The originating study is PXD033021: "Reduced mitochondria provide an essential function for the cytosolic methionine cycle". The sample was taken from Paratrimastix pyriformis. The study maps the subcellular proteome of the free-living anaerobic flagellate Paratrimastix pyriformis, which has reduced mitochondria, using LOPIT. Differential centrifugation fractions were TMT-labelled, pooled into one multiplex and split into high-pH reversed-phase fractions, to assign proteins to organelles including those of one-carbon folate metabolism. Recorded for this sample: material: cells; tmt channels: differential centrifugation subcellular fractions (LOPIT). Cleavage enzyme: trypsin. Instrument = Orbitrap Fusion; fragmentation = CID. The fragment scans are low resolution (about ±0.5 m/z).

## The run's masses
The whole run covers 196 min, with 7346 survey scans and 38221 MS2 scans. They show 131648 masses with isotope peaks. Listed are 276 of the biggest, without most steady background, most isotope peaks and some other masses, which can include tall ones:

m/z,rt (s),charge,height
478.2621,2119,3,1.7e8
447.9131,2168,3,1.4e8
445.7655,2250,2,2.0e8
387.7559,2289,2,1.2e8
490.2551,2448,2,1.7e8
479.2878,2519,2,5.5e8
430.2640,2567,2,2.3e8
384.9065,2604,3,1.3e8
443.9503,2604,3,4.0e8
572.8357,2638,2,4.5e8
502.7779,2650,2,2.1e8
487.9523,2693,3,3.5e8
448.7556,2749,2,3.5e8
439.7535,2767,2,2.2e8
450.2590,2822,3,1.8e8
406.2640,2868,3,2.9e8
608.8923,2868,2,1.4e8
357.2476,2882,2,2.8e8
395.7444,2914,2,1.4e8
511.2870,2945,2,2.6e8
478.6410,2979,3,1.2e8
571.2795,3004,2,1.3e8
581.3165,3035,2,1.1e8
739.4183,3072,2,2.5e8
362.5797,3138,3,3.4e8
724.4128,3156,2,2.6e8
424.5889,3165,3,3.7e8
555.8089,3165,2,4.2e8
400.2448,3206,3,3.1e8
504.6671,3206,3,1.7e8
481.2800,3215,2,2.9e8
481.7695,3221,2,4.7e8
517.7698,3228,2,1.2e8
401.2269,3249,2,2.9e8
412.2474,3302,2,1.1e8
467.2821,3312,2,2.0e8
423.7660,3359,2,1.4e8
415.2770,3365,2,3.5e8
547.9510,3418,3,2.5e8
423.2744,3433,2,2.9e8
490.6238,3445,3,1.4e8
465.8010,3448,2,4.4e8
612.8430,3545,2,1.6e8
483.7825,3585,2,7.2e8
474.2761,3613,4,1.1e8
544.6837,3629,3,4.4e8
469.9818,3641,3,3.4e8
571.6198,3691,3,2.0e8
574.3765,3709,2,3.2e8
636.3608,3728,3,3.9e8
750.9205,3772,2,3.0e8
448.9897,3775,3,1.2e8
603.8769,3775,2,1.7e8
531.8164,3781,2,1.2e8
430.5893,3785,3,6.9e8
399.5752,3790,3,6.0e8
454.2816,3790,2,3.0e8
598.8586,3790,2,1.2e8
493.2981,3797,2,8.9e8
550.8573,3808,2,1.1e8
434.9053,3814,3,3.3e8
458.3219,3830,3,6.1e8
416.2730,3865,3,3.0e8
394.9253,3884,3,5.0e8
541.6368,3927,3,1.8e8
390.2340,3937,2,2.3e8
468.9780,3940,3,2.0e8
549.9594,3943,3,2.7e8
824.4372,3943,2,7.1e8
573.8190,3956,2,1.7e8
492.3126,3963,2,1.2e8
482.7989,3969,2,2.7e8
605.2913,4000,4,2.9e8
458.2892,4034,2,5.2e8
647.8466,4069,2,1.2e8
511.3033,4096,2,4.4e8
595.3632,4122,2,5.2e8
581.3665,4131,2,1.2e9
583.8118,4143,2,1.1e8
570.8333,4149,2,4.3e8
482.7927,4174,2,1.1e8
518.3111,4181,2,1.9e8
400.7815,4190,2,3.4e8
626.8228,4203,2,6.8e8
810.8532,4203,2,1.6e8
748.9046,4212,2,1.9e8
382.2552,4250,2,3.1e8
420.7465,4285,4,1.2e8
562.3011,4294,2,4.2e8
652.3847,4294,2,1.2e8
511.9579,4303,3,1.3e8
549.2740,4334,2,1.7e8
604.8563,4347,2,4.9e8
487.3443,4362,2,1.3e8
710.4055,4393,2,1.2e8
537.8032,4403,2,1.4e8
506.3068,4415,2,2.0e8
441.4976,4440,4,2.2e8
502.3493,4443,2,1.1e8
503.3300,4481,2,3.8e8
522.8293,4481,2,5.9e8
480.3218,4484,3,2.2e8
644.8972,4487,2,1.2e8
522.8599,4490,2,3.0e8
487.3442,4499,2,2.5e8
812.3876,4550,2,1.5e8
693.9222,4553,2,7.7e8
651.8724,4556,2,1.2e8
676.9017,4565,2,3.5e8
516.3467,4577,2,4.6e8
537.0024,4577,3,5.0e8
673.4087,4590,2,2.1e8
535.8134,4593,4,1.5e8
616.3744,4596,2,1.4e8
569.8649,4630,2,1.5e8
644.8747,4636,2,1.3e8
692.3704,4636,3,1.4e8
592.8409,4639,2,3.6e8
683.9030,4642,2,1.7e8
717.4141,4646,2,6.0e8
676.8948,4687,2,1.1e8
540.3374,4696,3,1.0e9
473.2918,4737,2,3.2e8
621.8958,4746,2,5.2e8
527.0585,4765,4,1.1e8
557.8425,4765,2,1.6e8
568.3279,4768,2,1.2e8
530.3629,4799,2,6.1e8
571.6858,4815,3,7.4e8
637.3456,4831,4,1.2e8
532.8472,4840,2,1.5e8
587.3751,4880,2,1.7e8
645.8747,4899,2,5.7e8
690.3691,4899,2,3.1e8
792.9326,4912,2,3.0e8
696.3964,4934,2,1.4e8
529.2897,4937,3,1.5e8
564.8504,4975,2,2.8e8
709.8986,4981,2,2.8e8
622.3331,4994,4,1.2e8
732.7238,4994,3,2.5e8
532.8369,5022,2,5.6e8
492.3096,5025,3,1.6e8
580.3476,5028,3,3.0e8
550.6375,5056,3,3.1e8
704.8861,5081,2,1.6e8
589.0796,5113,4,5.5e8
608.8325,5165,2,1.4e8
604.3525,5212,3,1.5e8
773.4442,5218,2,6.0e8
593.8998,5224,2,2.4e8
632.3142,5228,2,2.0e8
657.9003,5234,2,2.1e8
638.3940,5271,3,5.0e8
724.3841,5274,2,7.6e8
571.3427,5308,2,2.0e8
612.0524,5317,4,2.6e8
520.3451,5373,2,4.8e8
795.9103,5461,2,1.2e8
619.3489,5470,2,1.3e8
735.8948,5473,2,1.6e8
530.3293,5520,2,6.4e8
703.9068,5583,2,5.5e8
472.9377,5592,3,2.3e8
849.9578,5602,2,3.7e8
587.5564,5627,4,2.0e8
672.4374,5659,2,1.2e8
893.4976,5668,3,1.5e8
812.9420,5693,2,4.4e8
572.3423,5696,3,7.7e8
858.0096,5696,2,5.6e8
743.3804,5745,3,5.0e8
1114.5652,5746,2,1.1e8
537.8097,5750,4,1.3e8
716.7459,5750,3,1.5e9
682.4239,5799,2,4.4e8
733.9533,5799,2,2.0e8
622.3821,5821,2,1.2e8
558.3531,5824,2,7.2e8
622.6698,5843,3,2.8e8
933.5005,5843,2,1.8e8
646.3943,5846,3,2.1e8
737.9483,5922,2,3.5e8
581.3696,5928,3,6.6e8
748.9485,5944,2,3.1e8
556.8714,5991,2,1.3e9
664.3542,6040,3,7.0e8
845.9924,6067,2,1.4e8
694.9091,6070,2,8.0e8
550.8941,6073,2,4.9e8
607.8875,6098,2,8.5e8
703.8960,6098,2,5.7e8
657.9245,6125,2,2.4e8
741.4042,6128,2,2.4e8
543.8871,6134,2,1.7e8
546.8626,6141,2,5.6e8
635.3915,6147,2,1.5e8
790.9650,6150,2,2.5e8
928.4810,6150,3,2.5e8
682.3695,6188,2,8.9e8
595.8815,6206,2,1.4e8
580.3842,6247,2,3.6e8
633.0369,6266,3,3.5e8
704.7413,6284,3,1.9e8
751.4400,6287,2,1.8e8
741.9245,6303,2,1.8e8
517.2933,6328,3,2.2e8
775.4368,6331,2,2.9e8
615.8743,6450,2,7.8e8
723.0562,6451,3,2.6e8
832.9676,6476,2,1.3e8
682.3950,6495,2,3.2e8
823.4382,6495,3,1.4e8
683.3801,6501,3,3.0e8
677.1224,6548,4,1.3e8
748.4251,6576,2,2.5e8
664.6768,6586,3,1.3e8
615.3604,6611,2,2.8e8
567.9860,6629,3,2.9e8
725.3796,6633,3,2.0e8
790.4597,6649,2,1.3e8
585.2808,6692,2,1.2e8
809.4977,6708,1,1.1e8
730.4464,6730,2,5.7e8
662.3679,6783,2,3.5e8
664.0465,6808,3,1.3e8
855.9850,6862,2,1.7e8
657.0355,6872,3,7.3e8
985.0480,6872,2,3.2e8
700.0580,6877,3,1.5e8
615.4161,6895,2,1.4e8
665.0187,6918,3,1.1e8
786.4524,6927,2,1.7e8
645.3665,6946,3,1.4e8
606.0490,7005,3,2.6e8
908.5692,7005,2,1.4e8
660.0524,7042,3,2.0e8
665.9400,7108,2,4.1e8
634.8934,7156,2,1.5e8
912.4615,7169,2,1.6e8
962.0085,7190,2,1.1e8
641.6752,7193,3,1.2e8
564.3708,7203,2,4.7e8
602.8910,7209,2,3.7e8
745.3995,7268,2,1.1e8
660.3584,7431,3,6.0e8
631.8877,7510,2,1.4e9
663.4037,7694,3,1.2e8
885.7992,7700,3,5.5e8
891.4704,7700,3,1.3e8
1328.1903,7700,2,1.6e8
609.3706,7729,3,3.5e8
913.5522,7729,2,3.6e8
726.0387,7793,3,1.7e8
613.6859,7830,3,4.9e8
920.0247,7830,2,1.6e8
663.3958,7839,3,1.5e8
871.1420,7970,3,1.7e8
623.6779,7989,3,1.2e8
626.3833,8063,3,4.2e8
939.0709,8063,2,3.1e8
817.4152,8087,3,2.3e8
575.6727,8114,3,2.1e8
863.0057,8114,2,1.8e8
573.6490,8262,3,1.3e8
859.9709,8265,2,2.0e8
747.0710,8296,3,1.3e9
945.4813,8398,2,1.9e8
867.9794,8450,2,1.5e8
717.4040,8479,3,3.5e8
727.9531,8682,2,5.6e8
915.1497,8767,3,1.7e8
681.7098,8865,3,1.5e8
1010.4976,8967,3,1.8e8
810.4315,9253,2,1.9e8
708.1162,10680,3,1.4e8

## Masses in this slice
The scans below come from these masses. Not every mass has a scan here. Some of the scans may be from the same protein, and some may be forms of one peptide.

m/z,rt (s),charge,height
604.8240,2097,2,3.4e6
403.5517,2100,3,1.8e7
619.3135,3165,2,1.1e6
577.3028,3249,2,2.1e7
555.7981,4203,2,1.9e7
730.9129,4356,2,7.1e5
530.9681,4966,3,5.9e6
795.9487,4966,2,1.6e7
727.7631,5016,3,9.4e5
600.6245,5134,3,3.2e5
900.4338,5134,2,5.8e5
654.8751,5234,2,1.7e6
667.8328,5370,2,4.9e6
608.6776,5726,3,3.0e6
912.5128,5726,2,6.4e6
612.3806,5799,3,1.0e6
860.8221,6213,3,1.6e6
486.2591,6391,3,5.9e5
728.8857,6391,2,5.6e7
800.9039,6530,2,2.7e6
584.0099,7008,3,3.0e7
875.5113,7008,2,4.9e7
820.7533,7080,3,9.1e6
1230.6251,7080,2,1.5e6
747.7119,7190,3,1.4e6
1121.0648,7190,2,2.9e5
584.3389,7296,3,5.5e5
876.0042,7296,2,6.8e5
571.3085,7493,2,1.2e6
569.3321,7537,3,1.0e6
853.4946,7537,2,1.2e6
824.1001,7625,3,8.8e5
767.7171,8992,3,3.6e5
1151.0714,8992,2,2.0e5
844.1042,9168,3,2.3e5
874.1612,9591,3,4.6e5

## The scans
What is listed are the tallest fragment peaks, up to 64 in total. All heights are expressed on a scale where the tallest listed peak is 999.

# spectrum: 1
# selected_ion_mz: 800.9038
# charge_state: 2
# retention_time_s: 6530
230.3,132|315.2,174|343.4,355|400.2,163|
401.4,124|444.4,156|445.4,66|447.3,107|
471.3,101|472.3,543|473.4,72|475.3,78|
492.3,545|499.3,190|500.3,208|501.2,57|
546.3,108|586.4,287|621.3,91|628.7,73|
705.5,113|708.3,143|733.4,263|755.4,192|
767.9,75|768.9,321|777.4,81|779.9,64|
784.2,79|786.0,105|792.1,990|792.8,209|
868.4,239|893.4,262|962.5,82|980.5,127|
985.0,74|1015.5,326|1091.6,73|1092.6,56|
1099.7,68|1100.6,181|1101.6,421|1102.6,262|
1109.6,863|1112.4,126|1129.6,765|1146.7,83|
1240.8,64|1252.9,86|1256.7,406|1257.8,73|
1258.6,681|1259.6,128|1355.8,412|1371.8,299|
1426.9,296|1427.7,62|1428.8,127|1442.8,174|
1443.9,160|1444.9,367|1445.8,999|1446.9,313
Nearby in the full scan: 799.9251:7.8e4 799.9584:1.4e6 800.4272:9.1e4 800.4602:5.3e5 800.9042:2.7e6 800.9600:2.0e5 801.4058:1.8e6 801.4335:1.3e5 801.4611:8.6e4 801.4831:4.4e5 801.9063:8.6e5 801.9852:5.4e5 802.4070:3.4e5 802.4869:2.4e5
Shortlist:
#1 (tmt)-LENFC(cam)SEFVAR, probability 0.99
Source protein: Ankyrin repeat protein (PAPYR_10338, A0ABQ8U654)
Peak assignments:
315.2  a1
343.4  b1
444.4  a2
472.3  b2
473.4  b2 isotope
475.3  y4-17
492.3  y4
499.3  y8-18^2
586.4  b3
621.3  y5
705.5  a4
733.4  b4
792.1  p-18^2
868.4  y7
893.4  b5
962.5  b6-18
980.5  b6
1015.5  y8
1091.6  b7-18
1109.6  b7
1129.6  y9
1256.7  b8
1257.8  b8 isotope
1258.6  y10
1259.6  y10 isotope
1355.8  b9

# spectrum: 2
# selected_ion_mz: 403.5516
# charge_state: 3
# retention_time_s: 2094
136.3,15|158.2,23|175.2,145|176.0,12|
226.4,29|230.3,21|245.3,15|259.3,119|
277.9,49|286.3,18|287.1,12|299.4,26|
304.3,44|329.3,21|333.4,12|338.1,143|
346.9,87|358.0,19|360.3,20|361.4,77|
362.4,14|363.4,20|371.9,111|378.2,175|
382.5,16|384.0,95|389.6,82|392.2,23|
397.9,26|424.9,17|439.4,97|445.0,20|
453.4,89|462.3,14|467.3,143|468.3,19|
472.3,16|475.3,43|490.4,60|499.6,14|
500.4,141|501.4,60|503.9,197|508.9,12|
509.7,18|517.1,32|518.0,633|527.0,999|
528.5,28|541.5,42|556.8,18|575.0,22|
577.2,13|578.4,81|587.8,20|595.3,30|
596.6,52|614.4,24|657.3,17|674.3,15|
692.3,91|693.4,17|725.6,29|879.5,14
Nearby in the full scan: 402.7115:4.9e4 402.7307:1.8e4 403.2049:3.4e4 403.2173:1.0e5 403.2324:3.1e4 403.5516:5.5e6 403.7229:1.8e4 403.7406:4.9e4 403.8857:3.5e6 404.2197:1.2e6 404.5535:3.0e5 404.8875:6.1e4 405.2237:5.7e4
Shortlist:
#1 (tmt)-MRPQYER, probability 0.99
Source protein: Ankyrin repeat protein (PAPYR_10338, A0ABQ8U654)
Peak assignments:
158.2  y1-17
175.2  y1
259.3  b2^2
304.3  y2
346.9  y5^2
361.4  b1
362.4  b1 isotope
371.9  b4^2
397.9  p-18^3
453.4  b5^2
467.3  y3
468.3  y3 isotope
500.4  b2-17
501.4  b2-17 isotope
518.0  b6^2
578.4  y4-17
595.3  y4
614.4  b3
692.3  y5
693.4  y5 isotope

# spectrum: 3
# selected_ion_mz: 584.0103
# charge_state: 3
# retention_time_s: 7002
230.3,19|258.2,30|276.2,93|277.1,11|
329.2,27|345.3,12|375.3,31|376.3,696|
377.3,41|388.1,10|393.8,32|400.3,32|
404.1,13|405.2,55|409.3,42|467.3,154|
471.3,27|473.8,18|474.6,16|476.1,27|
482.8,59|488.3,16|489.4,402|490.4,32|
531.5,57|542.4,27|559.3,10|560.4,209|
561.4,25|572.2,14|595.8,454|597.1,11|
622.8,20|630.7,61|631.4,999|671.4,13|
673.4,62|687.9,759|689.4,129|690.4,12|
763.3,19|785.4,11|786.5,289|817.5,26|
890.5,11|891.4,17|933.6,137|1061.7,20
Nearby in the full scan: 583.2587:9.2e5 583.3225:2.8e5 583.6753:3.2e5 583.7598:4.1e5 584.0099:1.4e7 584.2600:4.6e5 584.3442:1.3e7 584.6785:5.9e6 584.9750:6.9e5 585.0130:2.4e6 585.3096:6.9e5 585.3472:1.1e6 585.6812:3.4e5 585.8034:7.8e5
Shortlist:
#1 (tmt)-SNELLFQEALK(tmt), probability 0.99
Source protein: Ankyrin repeat protein (PAPYR_10338, A0ABQ8U654)
Peak assignments:
376.3  y1
377.3  y1 isotope
393.8  b5^2
400.3  y5-18^2
409.3  y5^2
467.3  b6^2
471.3  y2-18
482.8  y6^2
489.4  y2
490.4  y2 isotope
531.5  b7^2
560.4  y3 or b3
595.8  b8^2 or y8^2
631.4  b9^2
673.4  b4
687.9  b10^2
689.4  y4
690.4  y4 isotope
786.5  b5
817.5  y5
933.6  b6
1061.7  b7

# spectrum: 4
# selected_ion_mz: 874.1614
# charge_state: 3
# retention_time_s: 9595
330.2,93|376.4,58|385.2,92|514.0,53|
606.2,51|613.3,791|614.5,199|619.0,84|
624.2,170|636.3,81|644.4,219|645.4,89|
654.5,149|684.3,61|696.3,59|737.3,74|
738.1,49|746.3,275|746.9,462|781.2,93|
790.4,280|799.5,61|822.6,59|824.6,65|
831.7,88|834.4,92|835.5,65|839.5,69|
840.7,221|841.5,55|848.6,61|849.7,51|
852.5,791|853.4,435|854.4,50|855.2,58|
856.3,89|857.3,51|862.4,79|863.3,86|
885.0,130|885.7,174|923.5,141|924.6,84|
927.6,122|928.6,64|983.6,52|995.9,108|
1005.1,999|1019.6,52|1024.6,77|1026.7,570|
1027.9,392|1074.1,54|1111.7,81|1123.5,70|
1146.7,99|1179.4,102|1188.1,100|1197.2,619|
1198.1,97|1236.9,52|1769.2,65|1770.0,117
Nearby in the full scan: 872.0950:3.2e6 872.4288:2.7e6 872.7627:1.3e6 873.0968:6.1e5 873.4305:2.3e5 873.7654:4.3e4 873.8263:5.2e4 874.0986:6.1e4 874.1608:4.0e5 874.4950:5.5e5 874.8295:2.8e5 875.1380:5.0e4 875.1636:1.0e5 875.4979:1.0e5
Shortlist:
#1 (tmt)-LTTVPSVVPIATTSTAPAAPGETPL, probability 0.99
Source protein: Ankyrin repeat protein (PAPYR_10338, A0ABQ8U654)
Peak assignments:
330.2  y3
514.0  b8^2
613.3  y6
614.5  y6 isotope
619.0  b10^2
644.4  b4
645.4  b4 isotope
654.5  b11^2
684.3  y7
737.3  y8-18
834.4  y9-18
840.7  b15-18^2
852.5  y9
853.4  y9 isotope
885.0  b16^2
923.5  y10
924.6  y10 isotope
927.6  b7
928.6  b7 isotope
1005.1  b19^2
1024.6  y11
1026.7  b8
1027.9  b8 isotope
1111.7  y12
1197.2  b23^2
1236.9  b10
1769.2  b16

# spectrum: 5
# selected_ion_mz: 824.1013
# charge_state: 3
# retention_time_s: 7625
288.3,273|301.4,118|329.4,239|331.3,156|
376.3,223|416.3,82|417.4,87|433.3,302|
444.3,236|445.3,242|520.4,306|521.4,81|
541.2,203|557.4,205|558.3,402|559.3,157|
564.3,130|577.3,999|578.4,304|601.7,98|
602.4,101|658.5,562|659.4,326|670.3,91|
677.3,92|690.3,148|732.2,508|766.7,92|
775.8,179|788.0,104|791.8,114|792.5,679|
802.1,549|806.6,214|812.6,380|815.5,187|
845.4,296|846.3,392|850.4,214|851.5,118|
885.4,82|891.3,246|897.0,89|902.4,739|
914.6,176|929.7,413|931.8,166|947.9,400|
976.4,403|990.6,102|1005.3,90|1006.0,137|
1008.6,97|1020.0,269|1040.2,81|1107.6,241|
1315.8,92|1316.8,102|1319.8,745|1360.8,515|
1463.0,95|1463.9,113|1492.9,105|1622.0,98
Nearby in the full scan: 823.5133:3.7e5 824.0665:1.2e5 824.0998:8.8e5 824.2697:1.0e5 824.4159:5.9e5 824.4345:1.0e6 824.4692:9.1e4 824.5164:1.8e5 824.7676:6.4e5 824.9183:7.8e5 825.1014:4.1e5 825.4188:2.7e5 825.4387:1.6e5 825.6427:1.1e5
Shortlist:
#1 (tmt)-TQC(cam)LINQDLFSAC(cam)IGSGK(tmt), probability 0.99
Source protein: Ankyrin repeat protein (PAPYR_10338, A0ABQ8U654)
Peak assignments:
331.3  b1
376.3  y1
416.3  y2-17
433.3  y2
520.4  y3
521.4  y3 isotope
577.3  y4
658.5  b9^2
690.3  y5
732.2  b10^2 or b4
775.8  b11^2
802.1  b12-18^2
845.4  b5
850.4  y6
851.5  y6 isotope
891.3  b13^2
947.9  b14^2
976.4  b15^2
990.6  y8-18
1008.6  y8
1020.0  b16^2
1315.8  b9

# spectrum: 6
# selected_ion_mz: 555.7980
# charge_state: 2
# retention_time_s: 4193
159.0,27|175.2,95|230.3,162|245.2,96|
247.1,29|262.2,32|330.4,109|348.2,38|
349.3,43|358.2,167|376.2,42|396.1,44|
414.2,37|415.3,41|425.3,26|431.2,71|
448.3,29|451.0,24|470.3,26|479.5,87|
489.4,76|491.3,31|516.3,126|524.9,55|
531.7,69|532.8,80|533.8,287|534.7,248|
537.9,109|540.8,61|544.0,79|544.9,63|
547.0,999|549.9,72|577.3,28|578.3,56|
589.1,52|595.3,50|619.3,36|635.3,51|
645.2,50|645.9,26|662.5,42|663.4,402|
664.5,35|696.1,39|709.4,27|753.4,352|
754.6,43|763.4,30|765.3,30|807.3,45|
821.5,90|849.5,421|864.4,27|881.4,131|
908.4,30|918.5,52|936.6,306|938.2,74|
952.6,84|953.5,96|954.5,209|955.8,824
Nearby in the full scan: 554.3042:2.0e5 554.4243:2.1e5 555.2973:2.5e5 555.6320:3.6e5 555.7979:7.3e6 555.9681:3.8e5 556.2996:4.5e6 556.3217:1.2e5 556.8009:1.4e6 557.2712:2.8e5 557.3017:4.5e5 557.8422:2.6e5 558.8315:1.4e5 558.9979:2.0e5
Shortlist:
#1 (tmt)-QGTFWSR, probability 0.99
Source protein: Ankyrin repeat protein (PAPYR_10338, A0ABQ8U654)
Peak assignments:
159.0  imm W
175.2  y1
245.2  y2-17
262.2  y2
330.4  a1
358.2  b1
415.3  b2
431.2  y3-17
448.3  y3
516.3  b3
547.0  p-18^2
577.3  y4-18
578.3  y4-17
595.3  y4
663.4  b4
664.5  b4 isotope
753.4  y6
821.5  a5
849.5  b5
918.5  b6-18
936.6  b6

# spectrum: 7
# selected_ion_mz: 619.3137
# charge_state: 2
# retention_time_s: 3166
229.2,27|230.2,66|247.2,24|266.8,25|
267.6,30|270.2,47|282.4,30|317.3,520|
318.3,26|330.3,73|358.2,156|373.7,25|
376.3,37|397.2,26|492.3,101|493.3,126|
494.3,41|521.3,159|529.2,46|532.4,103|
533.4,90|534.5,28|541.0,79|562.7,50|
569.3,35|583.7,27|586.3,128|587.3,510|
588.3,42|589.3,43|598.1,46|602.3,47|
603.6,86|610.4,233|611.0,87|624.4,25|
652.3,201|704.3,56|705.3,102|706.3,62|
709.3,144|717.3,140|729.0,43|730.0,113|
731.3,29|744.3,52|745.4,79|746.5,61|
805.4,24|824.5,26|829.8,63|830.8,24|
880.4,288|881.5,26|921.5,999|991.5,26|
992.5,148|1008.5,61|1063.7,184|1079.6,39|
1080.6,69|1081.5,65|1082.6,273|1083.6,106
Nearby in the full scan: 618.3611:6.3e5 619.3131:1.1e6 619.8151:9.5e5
Shortlist:
#1 (tmt)-QYMGPDAAR, probability 0.99
Source protein: Ankyrin repeat protein (PAPYR_10338, A0ABQ8U654)
Peak assignments:
229.2  y2-17
317.3  y3
330.3  a1
358.2  b1
493.3  a2
521.3  b2
569.3  y6-17
586.3  y6
610.4  p-18^2
624.4  a3
652.3  b3
709.3  b4
717.3  y7
880.4  y8
881.5  y8 isotope
921.5  b6
992.5  b7

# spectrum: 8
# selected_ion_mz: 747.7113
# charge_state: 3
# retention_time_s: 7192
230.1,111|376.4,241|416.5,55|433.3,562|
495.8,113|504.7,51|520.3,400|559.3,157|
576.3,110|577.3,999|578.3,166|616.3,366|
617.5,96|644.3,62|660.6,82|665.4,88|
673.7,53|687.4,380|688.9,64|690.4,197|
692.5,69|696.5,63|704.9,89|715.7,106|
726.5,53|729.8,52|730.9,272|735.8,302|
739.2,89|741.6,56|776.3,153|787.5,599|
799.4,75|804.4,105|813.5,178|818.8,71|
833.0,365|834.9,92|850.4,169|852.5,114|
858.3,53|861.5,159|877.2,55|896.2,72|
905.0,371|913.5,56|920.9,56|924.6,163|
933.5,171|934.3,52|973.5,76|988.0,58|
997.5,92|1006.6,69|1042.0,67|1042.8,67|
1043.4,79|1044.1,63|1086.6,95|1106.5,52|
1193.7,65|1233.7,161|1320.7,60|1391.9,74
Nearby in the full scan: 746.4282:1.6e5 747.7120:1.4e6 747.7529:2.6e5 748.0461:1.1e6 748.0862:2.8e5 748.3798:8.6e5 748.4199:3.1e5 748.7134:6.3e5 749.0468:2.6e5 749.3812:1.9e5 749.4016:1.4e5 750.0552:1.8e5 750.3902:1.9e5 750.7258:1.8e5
Relative to scan 5, this peptide measures about 229.17 Da lighter. Shared peaks include that scan's y1, y2, y3, y4, y5 and y6. Shifted by that mass, divided by the ion's charge: that scan's b5 to 616.3, b9 to 1086.6, b13^2 to 776.3, b14^2 to 833.0, b15^2 to 861.5.
Shortlist:
#1 TQC(cam)LINQDLFSAC(cam)IGSGK(tmt), probability 0.99
Source protein: Ankyrin repeat protein (PAPYR_10338, A0ABQ8U654)
Peak assignments:
230.1  b2
376.4  y1
433.3  y2
504.7  y8^2
520.3  y3
559.3  y4-18
577.3  y4
616.3  b5
660.6  b11^2
687.4  b12-18^2
690.4  y5
692.5  y11^2
696.5  b12^2
741.6  p-18^3
776.3  b13^2
804.4  y13-18^2
813.5  y13^2
833.0  b14^2
850.4  y6
852.5  b15-18^2
858.3  b7
861.5  b15^2
905.0  b16^2
924.6  b17-18^2
933.5  b17^2
973.5  b8
997.5  y16-18^2
1006.6  y16^2
1086.6  b9
1233.7  b10
1320.7  b11

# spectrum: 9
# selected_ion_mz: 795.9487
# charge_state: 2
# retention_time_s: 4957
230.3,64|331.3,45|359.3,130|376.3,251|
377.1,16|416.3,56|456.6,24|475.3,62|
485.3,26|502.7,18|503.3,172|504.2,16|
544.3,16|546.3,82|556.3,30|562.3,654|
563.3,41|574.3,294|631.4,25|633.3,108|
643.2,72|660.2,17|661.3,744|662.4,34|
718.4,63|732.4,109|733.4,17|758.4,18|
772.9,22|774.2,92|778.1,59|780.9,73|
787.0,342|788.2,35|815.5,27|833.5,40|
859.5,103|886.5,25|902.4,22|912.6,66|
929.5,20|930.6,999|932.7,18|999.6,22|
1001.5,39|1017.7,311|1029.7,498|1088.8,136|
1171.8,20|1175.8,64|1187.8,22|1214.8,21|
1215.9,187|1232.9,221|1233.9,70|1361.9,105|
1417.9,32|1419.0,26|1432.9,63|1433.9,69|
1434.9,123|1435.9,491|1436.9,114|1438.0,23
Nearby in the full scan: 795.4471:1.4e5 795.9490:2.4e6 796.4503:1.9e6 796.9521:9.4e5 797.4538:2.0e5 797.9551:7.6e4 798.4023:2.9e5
Shortlist:
#1 (tmt)-EGSASPTAVWK(tmt), probability 0.99
Source protein: Ankyrin repeat protein (PAPYR_10338, A0ABQ8U654)
Peak assignments:
331.3  a1
359.3  b1
376.3  y1
416.3  b2
475.3  a3
485.3  b3-18
503.3  b3
504.2  b3 isotope
546.3  a4
556.3  b4-18
562.3  y2
563.3  y2 isotope
574.3  b4
633.3  a5
661.3  b5 or y3
732.4  y4
733.4  y4 isotope
758.4  b6
787.0  p-18^2
815.5  y5-18
833.5  y5
859.5  b7
930.6  y6
999.6  y7-18
1001.5  a9
1017.7  y7
1029.7  b9
1088.8  y8
1175.8  y9
1214.8  y10-18
1215.9  b10
1232.9  y10
1233.9  y10 isotope

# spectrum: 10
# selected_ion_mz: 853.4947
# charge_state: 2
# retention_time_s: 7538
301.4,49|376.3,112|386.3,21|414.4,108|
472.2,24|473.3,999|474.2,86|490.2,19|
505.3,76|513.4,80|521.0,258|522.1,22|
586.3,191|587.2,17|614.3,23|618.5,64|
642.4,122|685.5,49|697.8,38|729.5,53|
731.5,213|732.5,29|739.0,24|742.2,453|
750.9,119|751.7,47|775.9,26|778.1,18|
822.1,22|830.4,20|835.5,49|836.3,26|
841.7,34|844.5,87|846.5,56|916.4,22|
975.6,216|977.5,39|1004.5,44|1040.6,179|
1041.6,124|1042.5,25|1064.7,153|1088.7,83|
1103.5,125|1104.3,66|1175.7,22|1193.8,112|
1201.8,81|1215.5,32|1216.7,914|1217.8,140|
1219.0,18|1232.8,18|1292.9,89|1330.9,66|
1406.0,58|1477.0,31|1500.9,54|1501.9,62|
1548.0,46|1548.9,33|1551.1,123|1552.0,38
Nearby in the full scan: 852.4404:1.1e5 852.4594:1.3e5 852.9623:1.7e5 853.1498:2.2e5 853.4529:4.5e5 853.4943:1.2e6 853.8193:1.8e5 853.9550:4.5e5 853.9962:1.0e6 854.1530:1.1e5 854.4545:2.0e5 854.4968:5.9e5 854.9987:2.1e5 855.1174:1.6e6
Shortlist:
#1 (tmt)-ALVESMDLIEK(tmt), probability 0.99
Source protein: Ankyrin repeat protein (PAPYR_10338, A0ABQ8U654)
Peak assignments:
301.4  b1
376.3  y1
386.3  a2
414.4  b2
505.3  y2
513.4  b3
618.5  y3
642.4  b4
729.5  b5
731.5  y4
732.5  y4 isotope
844.5  p-18^2
846.5  y5
975.6  b7
977.5  y6
1064.7  y7
1088.7  b8
1175.7  y8-18
1193.8  y8
1201.8  b9
1292.9  y9
1330.9  b10
1406.0  y10

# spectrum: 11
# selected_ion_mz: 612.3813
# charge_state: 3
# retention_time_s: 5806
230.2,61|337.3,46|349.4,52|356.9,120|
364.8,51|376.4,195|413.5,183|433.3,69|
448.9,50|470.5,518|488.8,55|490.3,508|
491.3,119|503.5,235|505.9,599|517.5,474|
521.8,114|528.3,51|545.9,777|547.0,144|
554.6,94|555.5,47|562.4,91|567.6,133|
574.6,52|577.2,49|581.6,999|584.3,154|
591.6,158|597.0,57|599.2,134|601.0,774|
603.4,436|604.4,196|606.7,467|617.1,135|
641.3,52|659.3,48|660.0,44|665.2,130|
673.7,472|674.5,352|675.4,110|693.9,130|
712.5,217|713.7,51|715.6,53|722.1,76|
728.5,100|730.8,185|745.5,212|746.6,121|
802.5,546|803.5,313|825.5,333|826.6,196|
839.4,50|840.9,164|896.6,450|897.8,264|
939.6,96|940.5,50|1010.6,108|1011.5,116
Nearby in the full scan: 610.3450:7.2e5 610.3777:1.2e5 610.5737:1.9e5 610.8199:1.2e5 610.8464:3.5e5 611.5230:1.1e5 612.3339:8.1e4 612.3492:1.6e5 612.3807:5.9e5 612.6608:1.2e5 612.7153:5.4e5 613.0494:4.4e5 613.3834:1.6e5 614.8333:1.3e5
Shortlist:
#1 (tmt)-AVQALLAHGAALNK(tmt), probability 0.99
Source protein: Ankyrin repeat protein (PAPYR_10338, A0ABQ8U654)
Peak assignments:
356.9  b5^2
376.4  y1
448.9  b7^2
470.5  y7^2
490.3  y2
491.3  y2 isotope
505.9  y8^2
517.5  b8^2
528.3  b3
545.9  b9^2
562.4  y9^2
581.6  b10^2
599.2  b4
603.4  y3
604.4  y3 isotope
606.7  p-18^3
617.1  b11^2
673.7  b12^2
712.5  b5
728.5  y5-17
730.8  b13^2
745.5  y5
746.6  y5 isotope
802.5  y6
803.5  y6 isotope
825.5  b6
826.6  b6 isotope
896.6  b7
897.8  b7 isotope
939.6  y7
940.5  y7 isotope
1010.6  y8

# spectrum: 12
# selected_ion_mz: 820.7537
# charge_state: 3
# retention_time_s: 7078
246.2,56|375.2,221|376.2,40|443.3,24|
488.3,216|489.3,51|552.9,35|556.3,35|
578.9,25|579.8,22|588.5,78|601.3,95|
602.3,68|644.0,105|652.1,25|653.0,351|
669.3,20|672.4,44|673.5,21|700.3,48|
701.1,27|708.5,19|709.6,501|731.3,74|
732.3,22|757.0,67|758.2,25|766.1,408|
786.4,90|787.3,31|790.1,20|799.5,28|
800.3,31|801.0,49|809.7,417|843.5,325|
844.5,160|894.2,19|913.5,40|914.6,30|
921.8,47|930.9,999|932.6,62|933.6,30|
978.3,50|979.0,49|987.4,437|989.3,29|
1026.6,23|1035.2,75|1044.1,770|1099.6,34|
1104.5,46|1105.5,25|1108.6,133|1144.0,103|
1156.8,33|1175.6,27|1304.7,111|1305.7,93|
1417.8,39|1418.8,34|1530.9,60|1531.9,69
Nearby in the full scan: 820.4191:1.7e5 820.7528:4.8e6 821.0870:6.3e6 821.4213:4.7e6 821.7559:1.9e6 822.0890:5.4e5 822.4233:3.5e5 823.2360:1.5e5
Shortlist:
#1 (tmt)-VDGTESNGDAELLSGNALIEAR, probability 0.99
Source protein: Ankyrin repeat protein (PAPYR_10338, A0ABQ8U654)
Peak assignments:
246.2  y2
375.2  y3
376.2  y3 isotope
488.3  y4
489.3  y4 isotope
578.9  y11^2
601.3  y5
653.0  b11^2
672.4  y6
673.5  y6 isotope
700.3  b12-18^2
709.6  b12^2
731.3  b5
732.3  b5 isotope
766.1  b13^2
786.4  y7
787.3  y7 isotope
809.7  b14^2
843.5  y8
844.5  y8 isotope
913.5  y9-17
930.9  b17^2
932.6  b7
933.6  b7 isotope
987.4  b18^2
989.3  b8
1026.6  y10-17
1104.5  b9
1105.5  b9 isotope
1144.0  b21^2
1156.8  y11
1175.6  b10
1304.7  b11
1305.7  b11 isotope
1417.8  b12
1418.8  b12 isotope
1530.9  b13
1531.9  b13 isotope

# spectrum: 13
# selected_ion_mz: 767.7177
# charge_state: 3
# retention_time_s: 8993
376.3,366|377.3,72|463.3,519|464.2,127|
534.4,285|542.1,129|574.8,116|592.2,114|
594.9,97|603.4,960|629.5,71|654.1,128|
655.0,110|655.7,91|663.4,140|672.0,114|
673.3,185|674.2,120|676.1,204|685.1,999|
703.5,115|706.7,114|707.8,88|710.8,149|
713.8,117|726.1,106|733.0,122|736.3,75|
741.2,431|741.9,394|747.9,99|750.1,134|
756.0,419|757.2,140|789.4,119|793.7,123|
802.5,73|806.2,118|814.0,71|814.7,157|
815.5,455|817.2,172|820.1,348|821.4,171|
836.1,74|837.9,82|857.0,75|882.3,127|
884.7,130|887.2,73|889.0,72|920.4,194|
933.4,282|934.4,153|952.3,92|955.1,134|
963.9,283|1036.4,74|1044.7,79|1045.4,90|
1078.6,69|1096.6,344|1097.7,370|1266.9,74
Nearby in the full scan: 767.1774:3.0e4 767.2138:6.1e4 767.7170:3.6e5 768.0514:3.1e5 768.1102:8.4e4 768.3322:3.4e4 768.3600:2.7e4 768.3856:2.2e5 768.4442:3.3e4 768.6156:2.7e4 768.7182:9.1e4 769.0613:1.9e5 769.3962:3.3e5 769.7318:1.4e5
Shortlist:
#1 ESDIDLFLYGLNEEEASK(tmt), probability 0.99
Source protein: Ankyrin repeat protein (PAPYR_10338, A0ABQ8U654)
Peak assignments:
376.3  y1
377.3  y1 isotope
463.3  y2
464.2  y2 isotope
534.4  y3
574.8  y8^2
603.4  y9^2
663.4  y4
673.3  b6
685.1  y10^2
741.2  y11^2
802.5  b7-18
820.1  b14^2
884.7  b15^2
933.4  b8
934.4  b8 isotope
1078.6  b9-18
1096.6  b9

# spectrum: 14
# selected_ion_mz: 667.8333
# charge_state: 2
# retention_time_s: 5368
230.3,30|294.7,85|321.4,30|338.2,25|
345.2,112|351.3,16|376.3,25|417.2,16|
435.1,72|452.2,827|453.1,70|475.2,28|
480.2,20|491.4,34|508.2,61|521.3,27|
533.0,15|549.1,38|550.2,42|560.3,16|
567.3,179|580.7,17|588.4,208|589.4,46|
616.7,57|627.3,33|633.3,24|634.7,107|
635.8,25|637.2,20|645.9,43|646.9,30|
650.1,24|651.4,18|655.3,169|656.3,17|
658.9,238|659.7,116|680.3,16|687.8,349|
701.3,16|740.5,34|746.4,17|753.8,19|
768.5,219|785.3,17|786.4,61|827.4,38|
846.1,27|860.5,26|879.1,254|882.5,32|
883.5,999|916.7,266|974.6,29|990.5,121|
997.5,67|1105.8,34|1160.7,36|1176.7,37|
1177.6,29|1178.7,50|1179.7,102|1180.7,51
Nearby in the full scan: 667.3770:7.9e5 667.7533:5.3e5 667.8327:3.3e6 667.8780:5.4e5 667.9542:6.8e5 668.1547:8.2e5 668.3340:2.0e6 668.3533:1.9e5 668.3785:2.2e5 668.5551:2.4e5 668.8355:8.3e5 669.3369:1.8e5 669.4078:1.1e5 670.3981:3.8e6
Shortlist:
#1 (tmt)-DYFIN(deam)NYR, probability 0.98
Source protein: Ankyrin repeat protein (PAPYR_10338, A0ABQ8U654)
Peak assignments:
338.2  y2
345.2  b1
435.1  y3-17
452.2  y3
453.1  y3 isotope
508.2  b2
550.2  y4-17
567.3  y4
627.3  a3
655.3  b3
656.3  b3 isotope
658.9  p-18^2
740.5  a4
768.5  b4
827.4  y6
883.5  b5
990.5  y7
997.5  b6
1160.7  b7

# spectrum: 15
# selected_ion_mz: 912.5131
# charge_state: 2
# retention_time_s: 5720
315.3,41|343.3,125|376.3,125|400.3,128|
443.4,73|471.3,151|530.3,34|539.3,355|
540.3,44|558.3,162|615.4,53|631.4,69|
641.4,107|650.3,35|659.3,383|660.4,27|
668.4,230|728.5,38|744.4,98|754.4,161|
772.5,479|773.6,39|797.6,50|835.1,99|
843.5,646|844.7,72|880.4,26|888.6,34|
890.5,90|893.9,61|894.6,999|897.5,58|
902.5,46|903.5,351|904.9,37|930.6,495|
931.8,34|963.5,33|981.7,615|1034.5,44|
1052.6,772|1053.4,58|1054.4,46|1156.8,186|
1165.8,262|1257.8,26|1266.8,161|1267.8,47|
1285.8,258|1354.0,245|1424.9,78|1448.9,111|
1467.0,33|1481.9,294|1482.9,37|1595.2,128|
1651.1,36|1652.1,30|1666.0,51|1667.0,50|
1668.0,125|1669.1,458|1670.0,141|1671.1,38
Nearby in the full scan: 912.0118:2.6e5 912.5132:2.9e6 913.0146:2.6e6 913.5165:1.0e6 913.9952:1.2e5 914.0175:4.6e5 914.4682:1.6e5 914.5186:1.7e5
Shortlist:
#1 (tmt)-LGASTIASPEEYK(tmt), probability 0.99
Source protein: Ankyrin repeat protein (PAPYR_10338, A0ABQ8U654)
Peak assignments:
315.3  a1
343.3  b1
376.3  y1
400.3  b2
443.4  a3
471.3  b3
530.3  a4
539.3  y2
558.3  b4
631.4  a5
641.4  b5-18
650.3  y3-18
659.3  b5
660.4  b5 isotope
668.4  y3
744.4  a6
754.4  b6-18
772.5  b6
773.6  b6 isotope
797.6  y4
843.5  b7
894.6  y5
902.5  a8
903.5  p-18^2
930.6  b8
963.5  y6-18
981.7  y6
1034.5  y7-18
1052.6  y7
1053.4  y7 isotope
1156.8  b10
1165.8  y8
1257.8  a11
1266.8  y9
1285.8  b11
1354.0  y10
1424.9  y11
1448.9  b12
1481.9  y12
1482.9  y12 isotope

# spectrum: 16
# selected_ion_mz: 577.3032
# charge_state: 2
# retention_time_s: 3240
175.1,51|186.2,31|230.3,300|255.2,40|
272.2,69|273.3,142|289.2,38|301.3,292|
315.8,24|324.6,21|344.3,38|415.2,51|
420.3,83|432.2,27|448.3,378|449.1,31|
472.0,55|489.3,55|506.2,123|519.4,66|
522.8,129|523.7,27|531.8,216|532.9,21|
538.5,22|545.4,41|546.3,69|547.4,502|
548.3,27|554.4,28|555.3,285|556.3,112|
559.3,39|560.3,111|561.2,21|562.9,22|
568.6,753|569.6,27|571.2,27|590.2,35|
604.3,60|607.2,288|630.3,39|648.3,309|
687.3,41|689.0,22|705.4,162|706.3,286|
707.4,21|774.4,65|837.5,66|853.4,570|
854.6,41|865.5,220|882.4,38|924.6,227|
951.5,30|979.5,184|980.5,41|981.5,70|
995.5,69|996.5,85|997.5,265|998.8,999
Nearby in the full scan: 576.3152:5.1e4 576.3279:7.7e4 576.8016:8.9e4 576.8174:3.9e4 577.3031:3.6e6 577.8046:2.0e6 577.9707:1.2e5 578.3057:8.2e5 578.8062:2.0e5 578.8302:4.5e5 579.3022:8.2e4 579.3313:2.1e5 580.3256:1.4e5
Shortlist:
#1 (tmt)-AFVTGC(cam)NR, probability 0.99
Source protein: Ankyrin repeat protein (PAPYR_10338, A0ABQ8U654)
Peak assignments:
175.1  y1
272.2  y2-17
273.3  a1
289.2  y2
301.3  b1
420.3  a2
432.2  y3-17
448.3  b2
449.1  y3
489.3  y4-17
506.2  y4
519.4  a3
547.4  b3
548.3  b3 isotope
568.6  p-18^2
590.2  y5-17
607.2  y5
630.3  b4-18
648.3  b4
705.4  b5
706.3  y6
707.4  y6 isotope
853.4  y7
854.6  y7 isotope
865.5  b6
951.5  a7
979.5  b7
980.5  b7 isotope

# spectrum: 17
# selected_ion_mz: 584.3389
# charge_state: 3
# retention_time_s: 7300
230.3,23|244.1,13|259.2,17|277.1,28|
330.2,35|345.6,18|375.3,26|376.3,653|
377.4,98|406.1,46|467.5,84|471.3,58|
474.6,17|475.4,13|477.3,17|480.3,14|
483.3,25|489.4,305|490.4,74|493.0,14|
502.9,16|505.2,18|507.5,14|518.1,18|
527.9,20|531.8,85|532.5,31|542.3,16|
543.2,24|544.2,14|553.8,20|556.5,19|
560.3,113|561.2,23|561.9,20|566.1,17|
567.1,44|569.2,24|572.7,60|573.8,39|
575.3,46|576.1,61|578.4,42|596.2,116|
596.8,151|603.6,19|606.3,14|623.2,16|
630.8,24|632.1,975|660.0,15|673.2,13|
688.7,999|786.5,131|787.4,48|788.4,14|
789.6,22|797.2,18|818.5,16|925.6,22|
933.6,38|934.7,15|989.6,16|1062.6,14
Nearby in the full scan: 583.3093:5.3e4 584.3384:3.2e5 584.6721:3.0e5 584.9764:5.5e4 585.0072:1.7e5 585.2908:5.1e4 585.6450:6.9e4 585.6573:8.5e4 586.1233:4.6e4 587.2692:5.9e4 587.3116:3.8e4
Compared with scan 3, the neutral mass is about 0.99 Da heavier. The peaks in common include that scan's b5, b6, b6^2, b7^2, y1, y2 and y6^2.
Shortlist:
#1 (tmt)-SNELLFQ(deam)EALK(tmt), probability 0.90
#2 (tmt)-SN(deam)ELLFQEALK(tmt), probability 0.05
Source protein: Ankyrin repeat protein (PAPYR_10338, A0ABQ8U654)
Peak assignments under the best match:
376.3  y1
377.4  y1 isotope
467.5  b6^2
471.3  y2-18
483.3  y6^2
489.4  y2
490.4  y2 isotope
531.8  b7^2
543.2  b3-17
560.3  b3
561.2  b3 isotope
578.4  p-18^3
596.2  b8^2 or y8^2
632.1  b9^2
688.7  b10^2
786.5  b5
787.4  b5 isotope
818.5  y5
933.6  b6
934.7  b6 isotope
1062.6  b7

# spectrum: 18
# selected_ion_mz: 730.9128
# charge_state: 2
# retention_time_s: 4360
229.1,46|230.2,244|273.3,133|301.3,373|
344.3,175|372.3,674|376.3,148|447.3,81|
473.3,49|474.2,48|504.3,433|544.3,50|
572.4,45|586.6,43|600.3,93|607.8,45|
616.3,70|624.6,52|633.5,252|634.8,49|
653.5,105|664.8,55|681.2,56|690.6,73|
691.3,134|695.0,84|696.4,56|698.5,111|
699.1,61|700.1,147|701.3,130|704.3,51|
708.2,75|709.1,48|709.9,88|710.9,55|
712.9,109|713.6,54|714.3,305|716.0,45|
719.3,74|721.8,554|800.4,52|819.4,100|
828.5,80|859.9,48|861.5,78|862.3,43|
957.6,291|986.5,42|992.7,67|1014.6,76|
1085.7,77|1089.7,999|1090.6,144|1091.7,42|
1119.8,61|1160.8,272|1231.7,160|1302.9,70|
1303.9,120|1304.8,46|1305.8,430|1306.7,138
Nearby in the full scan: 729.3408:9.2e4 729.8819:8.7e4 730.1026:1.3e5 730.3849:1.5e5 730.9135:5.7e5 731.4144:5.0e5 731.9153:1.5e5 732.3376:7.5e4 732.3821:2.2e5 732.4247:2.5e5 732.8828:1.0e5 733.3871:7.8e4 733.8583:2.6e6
Shortlist:
#1 (tmt)-AAPMEVEGAK(tmt), probability 0.99
Source protein: Ankyrin repeat protein (PAPYR_10338, A0ABQ8U654)
Peak assignments:
273.3  a1
301.3  b1
344.3  a2
372.3  b2
376.3  y1
447.3  y2
504.3  y3
572.4  a4
600.3  b4
616.3  y4-17
633.5  y4
721.8  p-18^2
800.4  a6
828.5  b6
861.5  y6
862.3  y6 isotope
957.6  b7
986.5  a8
992.7  y7
1014.6  b8
1085.7  b9
1089.7  y8
1090.6  y8 isotope
1160.8  y9

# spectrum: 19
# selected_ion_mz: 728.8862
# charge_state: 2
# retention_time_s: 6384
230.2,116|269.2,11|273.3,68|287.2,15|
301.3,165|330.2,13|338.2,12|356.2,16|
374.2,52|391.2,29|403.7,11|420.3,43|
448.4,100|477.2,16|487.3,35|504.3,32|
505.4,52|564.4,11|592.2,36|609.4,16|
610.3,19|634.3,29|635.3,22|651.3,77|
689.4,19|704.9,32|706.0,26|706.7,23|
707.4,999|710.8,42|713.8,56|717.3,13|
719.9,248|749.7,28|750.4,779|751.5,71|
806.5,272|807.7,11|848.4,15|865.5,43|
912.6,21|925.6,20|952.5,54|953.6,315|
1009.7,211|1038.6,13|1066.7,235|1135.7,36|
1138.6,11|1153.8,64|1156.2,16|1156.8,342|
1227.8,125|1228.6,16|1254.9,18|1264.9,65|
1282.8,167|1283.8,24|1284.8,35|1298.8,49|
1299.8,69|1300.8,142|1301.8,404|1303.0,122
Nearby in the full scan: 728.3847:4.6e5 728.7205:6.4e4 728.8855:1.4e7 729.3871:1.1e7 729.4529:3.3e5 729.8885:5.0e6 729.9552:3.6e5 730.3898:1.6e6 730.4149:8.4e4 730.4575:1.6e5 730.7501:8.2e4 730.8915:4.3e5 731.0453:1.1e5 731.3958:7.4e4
Shortlist:
#1 (tmt)-AFGSDVFLSER, probability 0.99
Source protein: Ankyrin repeat protein (PAPYR_10338, A0ABQ8U654)
Peak assignments:
273.3  a1
301.3  b1
374.2  y3-17
391.2  y3
420.3  a2
448.4  b2
504.3  y4
505.4  b3
592.2  b4
634.3  y5-17
651.3  y5
707.4  b5
719.9  p-18^2
750.4  y6
751.5  y6 isotope
806.5  b6
865.5  y7
925.6  a7
952.5  y8
953.6  b7
1009.7  y9
1066.7  b8
1135.7  b9-18
1153.8  b9
1156.8  y10
1264.9  b10-18
1282.8  b10
1283.8  b10 isotope

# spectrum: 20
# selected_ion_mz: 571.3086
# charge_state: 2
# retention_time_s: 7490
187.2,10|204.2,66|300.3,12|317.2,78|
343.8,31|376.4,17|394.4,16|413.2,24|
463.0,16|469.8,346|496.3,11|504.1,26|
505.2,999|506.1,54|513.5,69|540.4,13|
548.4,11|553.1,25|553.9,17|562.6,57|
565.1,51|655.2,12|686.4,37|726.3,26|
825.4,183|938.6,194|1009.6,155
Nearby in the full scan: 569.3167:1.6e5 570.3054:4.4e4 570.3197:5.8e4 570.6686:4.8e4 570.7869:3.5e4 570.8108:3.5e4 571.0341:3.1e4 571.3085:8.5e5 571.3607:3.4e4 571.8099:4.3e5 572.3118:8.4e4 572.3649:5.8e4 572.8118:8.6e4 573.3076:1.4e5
Shortlist:
#1 (tmt)-FYDAVLAN, probability 0.99
Source protein: Ankyrin repeat protein (PAPYR_10338, A0ABQ8U654)
Peak assignments:
204.2  y2
317.2  y3
540.4  b2
562.6  p-18^2
726.3  b4
825.4  b5
938.6  b6
1009.6  b7

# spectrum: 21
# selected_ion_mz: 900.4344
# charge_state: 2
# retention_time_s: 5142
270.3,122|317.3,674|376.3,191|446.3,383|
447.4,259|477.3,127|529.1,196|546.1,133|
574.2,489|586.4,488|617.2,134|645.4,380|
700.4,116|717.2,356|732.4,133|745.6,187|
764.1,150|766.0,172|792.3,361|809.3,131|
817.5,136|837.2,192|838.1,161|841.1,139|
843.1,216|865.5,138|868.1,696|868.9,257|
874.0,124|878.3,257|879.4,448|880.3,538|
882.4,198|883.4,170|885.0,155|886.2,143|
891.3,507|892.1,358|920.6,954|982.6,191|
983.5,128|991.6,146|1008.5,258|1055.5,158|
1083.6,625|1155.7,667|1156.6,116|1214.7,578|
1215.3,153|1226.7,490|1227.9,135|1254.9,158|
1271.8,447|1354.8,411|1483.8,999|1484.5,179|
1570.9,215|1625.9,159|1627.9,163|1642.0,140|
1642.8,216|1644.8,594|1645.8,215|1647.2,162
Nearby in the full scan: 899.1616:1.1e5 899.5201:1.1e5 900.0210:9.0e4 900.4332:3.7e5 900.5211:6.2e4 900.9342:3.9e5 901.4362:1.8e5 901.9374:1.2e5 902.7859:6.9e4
Compared with scan 7, the neutral mass is about 562.24 Da heavier. Shared peaks include scan 7's y6, y7 and y8. Shifted by that mass: scan 7's b1 to 920.6 (b6 here), b2 to 1083.6 (b7 here), b3 to 1214.7 (b8 here), b4 to 1271.8 (b9 here).
Shortlist:
#1 (tmt)-SEQAFQYMGPDAAR, probability 0.99
Source protein: Ankyrin repeat protein (PAPYR_10338, A0ABQ8U654)
Peak assignments:
317.3  y3 or b1
446.3  b2
574.2  b3
586.4  y6
645.4  b4
700.4  y7-17
717.2  y7
792.3  b5
880.3  y8
891.3  p-18^2
920.6  b6
991.6  y9-17
1008.5  y9
1083.6  b7
1155.7  y10
1156.6  y10 isotope
1214.7  b8
1226.7  y11
1227.9  y11 isotope
1271.8  b9
1354.8  y12
1483.8  y13
1625.9  b13

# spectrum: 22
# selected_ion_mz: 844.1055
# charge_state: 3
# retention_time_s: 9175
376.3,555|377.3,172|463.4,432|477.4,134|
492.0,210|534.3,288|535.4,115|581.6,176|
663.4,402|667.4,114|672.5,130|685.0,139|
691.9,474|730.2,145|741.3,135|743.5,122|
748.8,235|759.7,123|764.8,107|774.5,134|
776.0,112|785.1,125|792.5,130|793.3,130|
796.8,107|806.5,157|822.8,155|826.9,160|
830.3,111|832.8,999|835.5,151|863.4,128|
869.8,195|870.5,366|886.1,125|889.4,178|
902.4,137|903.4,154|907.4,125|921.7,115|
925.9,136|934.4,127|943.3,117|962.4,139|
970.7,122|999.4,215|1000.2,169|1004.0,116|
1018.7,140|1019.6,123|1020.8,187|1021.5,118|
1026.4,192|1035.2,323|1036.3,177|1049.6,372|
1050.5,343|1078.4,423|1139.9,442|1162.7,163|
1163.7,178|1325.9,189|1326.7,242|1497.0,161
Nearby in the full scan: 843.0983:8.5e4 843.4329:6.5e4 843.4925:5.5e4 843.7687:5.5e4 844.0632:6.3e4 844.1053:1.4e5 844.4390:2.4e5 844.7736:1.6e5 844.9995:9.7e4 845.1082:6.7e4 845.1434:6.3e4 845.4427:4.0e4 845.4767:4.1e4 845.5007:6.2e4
Against scan 13, this peptide measures about 229.16 Da heavier. Shared peaks include scan 13's y1, y2, y3, y4, y10^2 and y11^2. Moved by the same mass, divided by the ion's charge: that scan's b6 to 902.4, b8 to 1162.7, b9 to 1325.9, b14^2 to 934.4, b15^2 to 999.4.
Shortlist:
#1 (tmt)-ESDIDLFLYGLNEEEASK(tmt), probability 0.99
Source protein: Ankyrin repeat protein (PAPYR_10338, A0ABQ8U654)
Peak assignments:
376.3  y1
377.3  y1 isotope
463.4  y2
534.3  y3
535.4  y3 isotope
663.4  y4
685.0  y10^2
691.9  b10^2
741.3  y11^2
748.8  b11^2
774.5  y5-18
792.5  y5
902.4  b6
934.4  b14^2
999.4  b15^2
1049.6  b7
1078.4  b17^2
1162.7  b8
1325.9  b9

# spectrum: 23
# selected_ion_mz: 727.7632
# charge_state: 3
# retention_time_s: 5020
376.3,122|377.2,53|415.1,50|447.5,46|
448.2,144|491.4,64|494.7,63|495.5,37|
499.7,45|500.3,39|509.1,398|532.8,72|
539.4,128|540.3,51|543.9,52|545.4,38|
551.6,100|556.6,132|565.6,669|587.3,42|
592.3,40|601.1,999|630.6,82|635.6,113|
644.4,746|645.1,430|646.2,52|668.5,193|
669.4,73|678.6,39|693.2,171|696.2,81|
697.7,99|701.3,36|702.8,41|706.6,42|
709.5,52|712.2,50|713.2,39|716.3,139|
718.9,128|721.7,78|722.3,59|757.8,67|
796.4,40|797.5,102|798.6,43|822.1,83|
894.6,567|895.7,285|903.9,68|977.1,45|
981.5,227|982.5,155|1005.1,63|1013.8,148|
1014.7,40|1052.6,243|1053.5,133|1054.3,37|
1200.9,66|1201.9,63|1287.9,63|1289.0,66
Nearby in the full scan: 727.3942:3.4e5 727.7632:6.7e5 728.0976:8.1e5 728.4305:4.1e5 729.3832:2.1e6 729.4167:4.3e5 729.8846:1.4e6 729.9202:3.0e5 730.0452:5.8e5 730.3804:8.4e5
Against scan 15, this peptide measures about 357.26 Da heavier. The peaks in common include scan 15's y1, y2, y3, y4, y5, y6 and y7. Shifted by that mass: that scan's b7 to 1200.9 (b8 here), b8 to 1287.9 (b9 here).
Shortlist:
#1 (tmt)-K(tmt)LGASTIASPEEYK(tmt), probability 0.99
Source protein: Ankyrin repeat protein (PAPYR_10338, A0ABQ8U654)
Peak assignments:
376.3  y1
491.4  y6^2
509.1  b6^2
539.4  y2
540.3  y2 isotope
556.6  b7-18^2
565.6  b7^2
587.3  b1
601.1  b8^2
635.6  b9-18^2
644.4  b9^2
668.5  y3
669.4  y3 isotope
693.2  b10^2
797.5  y4
798.6  y4 isotope
822.1  b12^2
894.6  y5
895.7  y5 isotope
981.5  y6
982.5  y6 isotope
1052.6  y7
1053.5  y7 isotope
1200.9  b8
1201.9  b8 isotope
1287.9  b9

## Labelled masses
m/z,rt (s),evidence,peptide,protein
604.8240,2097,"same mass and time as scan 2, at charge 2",(tmt)-MRPQYER,Ankyrin repeat protein (A0ABQ8U654)
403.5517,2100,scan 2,(tmt)-MRPQYER,Ankyrin repeat protein (A0ABQ8U654)
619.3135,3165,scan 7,(tmt)-QYMGPDAAR,Ankyrin repeat protein (A0ABQ8U654)
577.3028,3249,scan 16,(tmt)-AFVTGC(cam)NR,Ankyrin repeat protein (A0ABQ8U654)
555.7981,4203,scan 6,(tmt)-QGTFWSR,Ankyrin repeat protein (A0ABQ8U654)
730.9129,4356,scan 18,(tmt)-AAPMEVEGAK(tmt),Ankyrin repeat protein (A0ABQ8U654)
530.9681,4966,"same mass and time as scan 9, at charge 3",(tmt)-EGSASPTAVWK(tmt),Ankyrin repeat protein (A0ABQ8U654)
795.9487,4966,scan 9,(tmt)-EGSASPTAVWK(tmt),Ankyrin repeat protein (A0ABQ8U654)
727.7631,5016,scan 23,(tmt)-K(tmt)LGASTIASPEEYK(tmt),Ankyrin repeat protein (A0ABQ8U654)
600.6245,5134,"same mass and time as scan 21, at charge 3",(tmt)-SEQAFQYMGPDAAR,Ankyrin repeat protein (A0ABQ8U654)
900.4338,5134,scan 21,(tmt)-SEQAFQYMGPDAAR,Ankyrin repeat protein (A0ABQ8U654)
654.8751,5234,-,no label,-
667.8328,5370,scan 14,(tmt)-DYFIN(deam)NYR,Ankyrin repeat protein (A0ABQ8U654)
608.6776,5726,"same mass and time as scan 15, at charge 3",(tmt)-LGASTIASPEEYK(tmt),Ankyrin repeat protein (A0ABQ8U654)
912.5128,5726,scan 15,(tmt)-LGASTIASPEEYK(tmt),Ankyrin repeat protein (A0ABQ8U654)
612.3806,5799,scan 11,(tmt)-AVQALLAHGAALNK(tmt),Ankyrin repeat protein (A0ABQ8U654)
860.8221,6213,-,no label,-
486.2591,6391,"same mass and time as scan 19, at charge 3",(tmt)-AFGSDVFLSER,Ankyrin repeat protein (A0ABQ8U654)
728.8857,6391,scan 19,(tmt)-AFGSDVFLSER,Ankyrin repeat protein (A0ABQ8U654)
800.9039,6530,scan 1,(tmt)-LENFC(cam)SEFVAR,Ankyrin repeat protein (A0ABQ8U654)
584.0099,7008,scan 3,(tmt)-SNELLFQEALK(tmt),Ankyrin repeat protein (A0ABQ8U654)
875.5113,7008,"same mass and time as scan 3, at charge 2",(tmt)-SNELLFQEALK(tmt),Ankyrin repeat protein (A0ABQ8U654)
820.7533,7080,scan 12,(tmt)-VDGTESNGDAELLSGNALIEAR,Ankyrin repeat protein (A0ABQ8U654)
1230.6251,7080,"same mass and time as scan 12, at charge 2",(tmt)-VDGTESNGDAELLSGNALIEAR,Ankyrin repeat protein (A0ABQ8U654)
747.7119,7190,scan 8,TQC(cam)LINQDLFSAC(cam)IGSGK(tmt),Ankyrin repeat protein (A0ABQ8U654)
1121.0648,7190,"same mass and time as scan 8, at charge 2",TQC(cam)LINQDLFSAC(cam)IGSGK(tmt),Ankyrin repeat protein (A0ABQ8U654)
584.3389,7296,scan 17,(tmt)-SNELLFQ(deam)EALK(tmt) (site uncertain),Ankyrin repeat protein (A0ABQ8U654)
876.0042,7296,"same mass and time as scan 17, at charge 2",(tmt)-SNELLFQ(deam)EALK(tmt) (site uncertain),Ankyrin repeat protein (A0ABQ8U654)
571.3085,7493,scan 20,(tmt)-FYDAVLAN,Ankyrin repeat protein (A0ABQ8U654)
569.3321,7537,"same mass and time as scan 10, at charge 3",(tmt)-ALVESMDLIEK(tmt),Ankyrin repeat protein (A0ABQ8U654)
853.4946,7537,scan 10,(tmt)-ALVESMDLIEK(tmt),Ankyrin repeat protein (A0ABQ8U654)
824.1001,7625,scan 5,(tmt)-TQC(cam)LINQDLFSAC(cam)IGSGK(tmt),Ankyrin repeat protein (A0ABQ8U654)
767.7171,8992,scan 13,ESDIDLFLYGLNEEEASK(tmt),Ankyrin repeat protein (A0ABQ8U654)
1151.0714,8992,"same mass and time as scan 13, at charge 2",ESDIDLFLYGLNEEEASK(tmt),Ankyrin repeat protein (A0ABQ8U654)
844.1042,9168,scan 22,(tmt)-ESDIDLFLYGLNEEEASK(tmt),Ankyrin repeat protein (A0ABQ8U654)
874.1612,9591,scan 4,(tmt)-LTTVPSVVPIATTSTAPAAPGETPL,Ankyrin repeat protein (A0ABQ8U654)

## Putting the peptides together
- Scans 1, 2, 3, 4, 5, 6, 7, 8, 9, 10, 11, 12, 13, 14, 15, 16, 17, 18, 19, 20, 21, 22 and 23: 20 peptides of Ankyrin repeat protein (PAPYR_10338, A0ABQ8U654). These scans cover residues 5-15, 60-84, 87-100, 144-169, 246-253, 329-342, 346-356, 527-540, 578-587, 754-764, 1119-1140, 1239-1246, 1254-1278, 1417-1427 and 1443-1460 of its 2194 residues.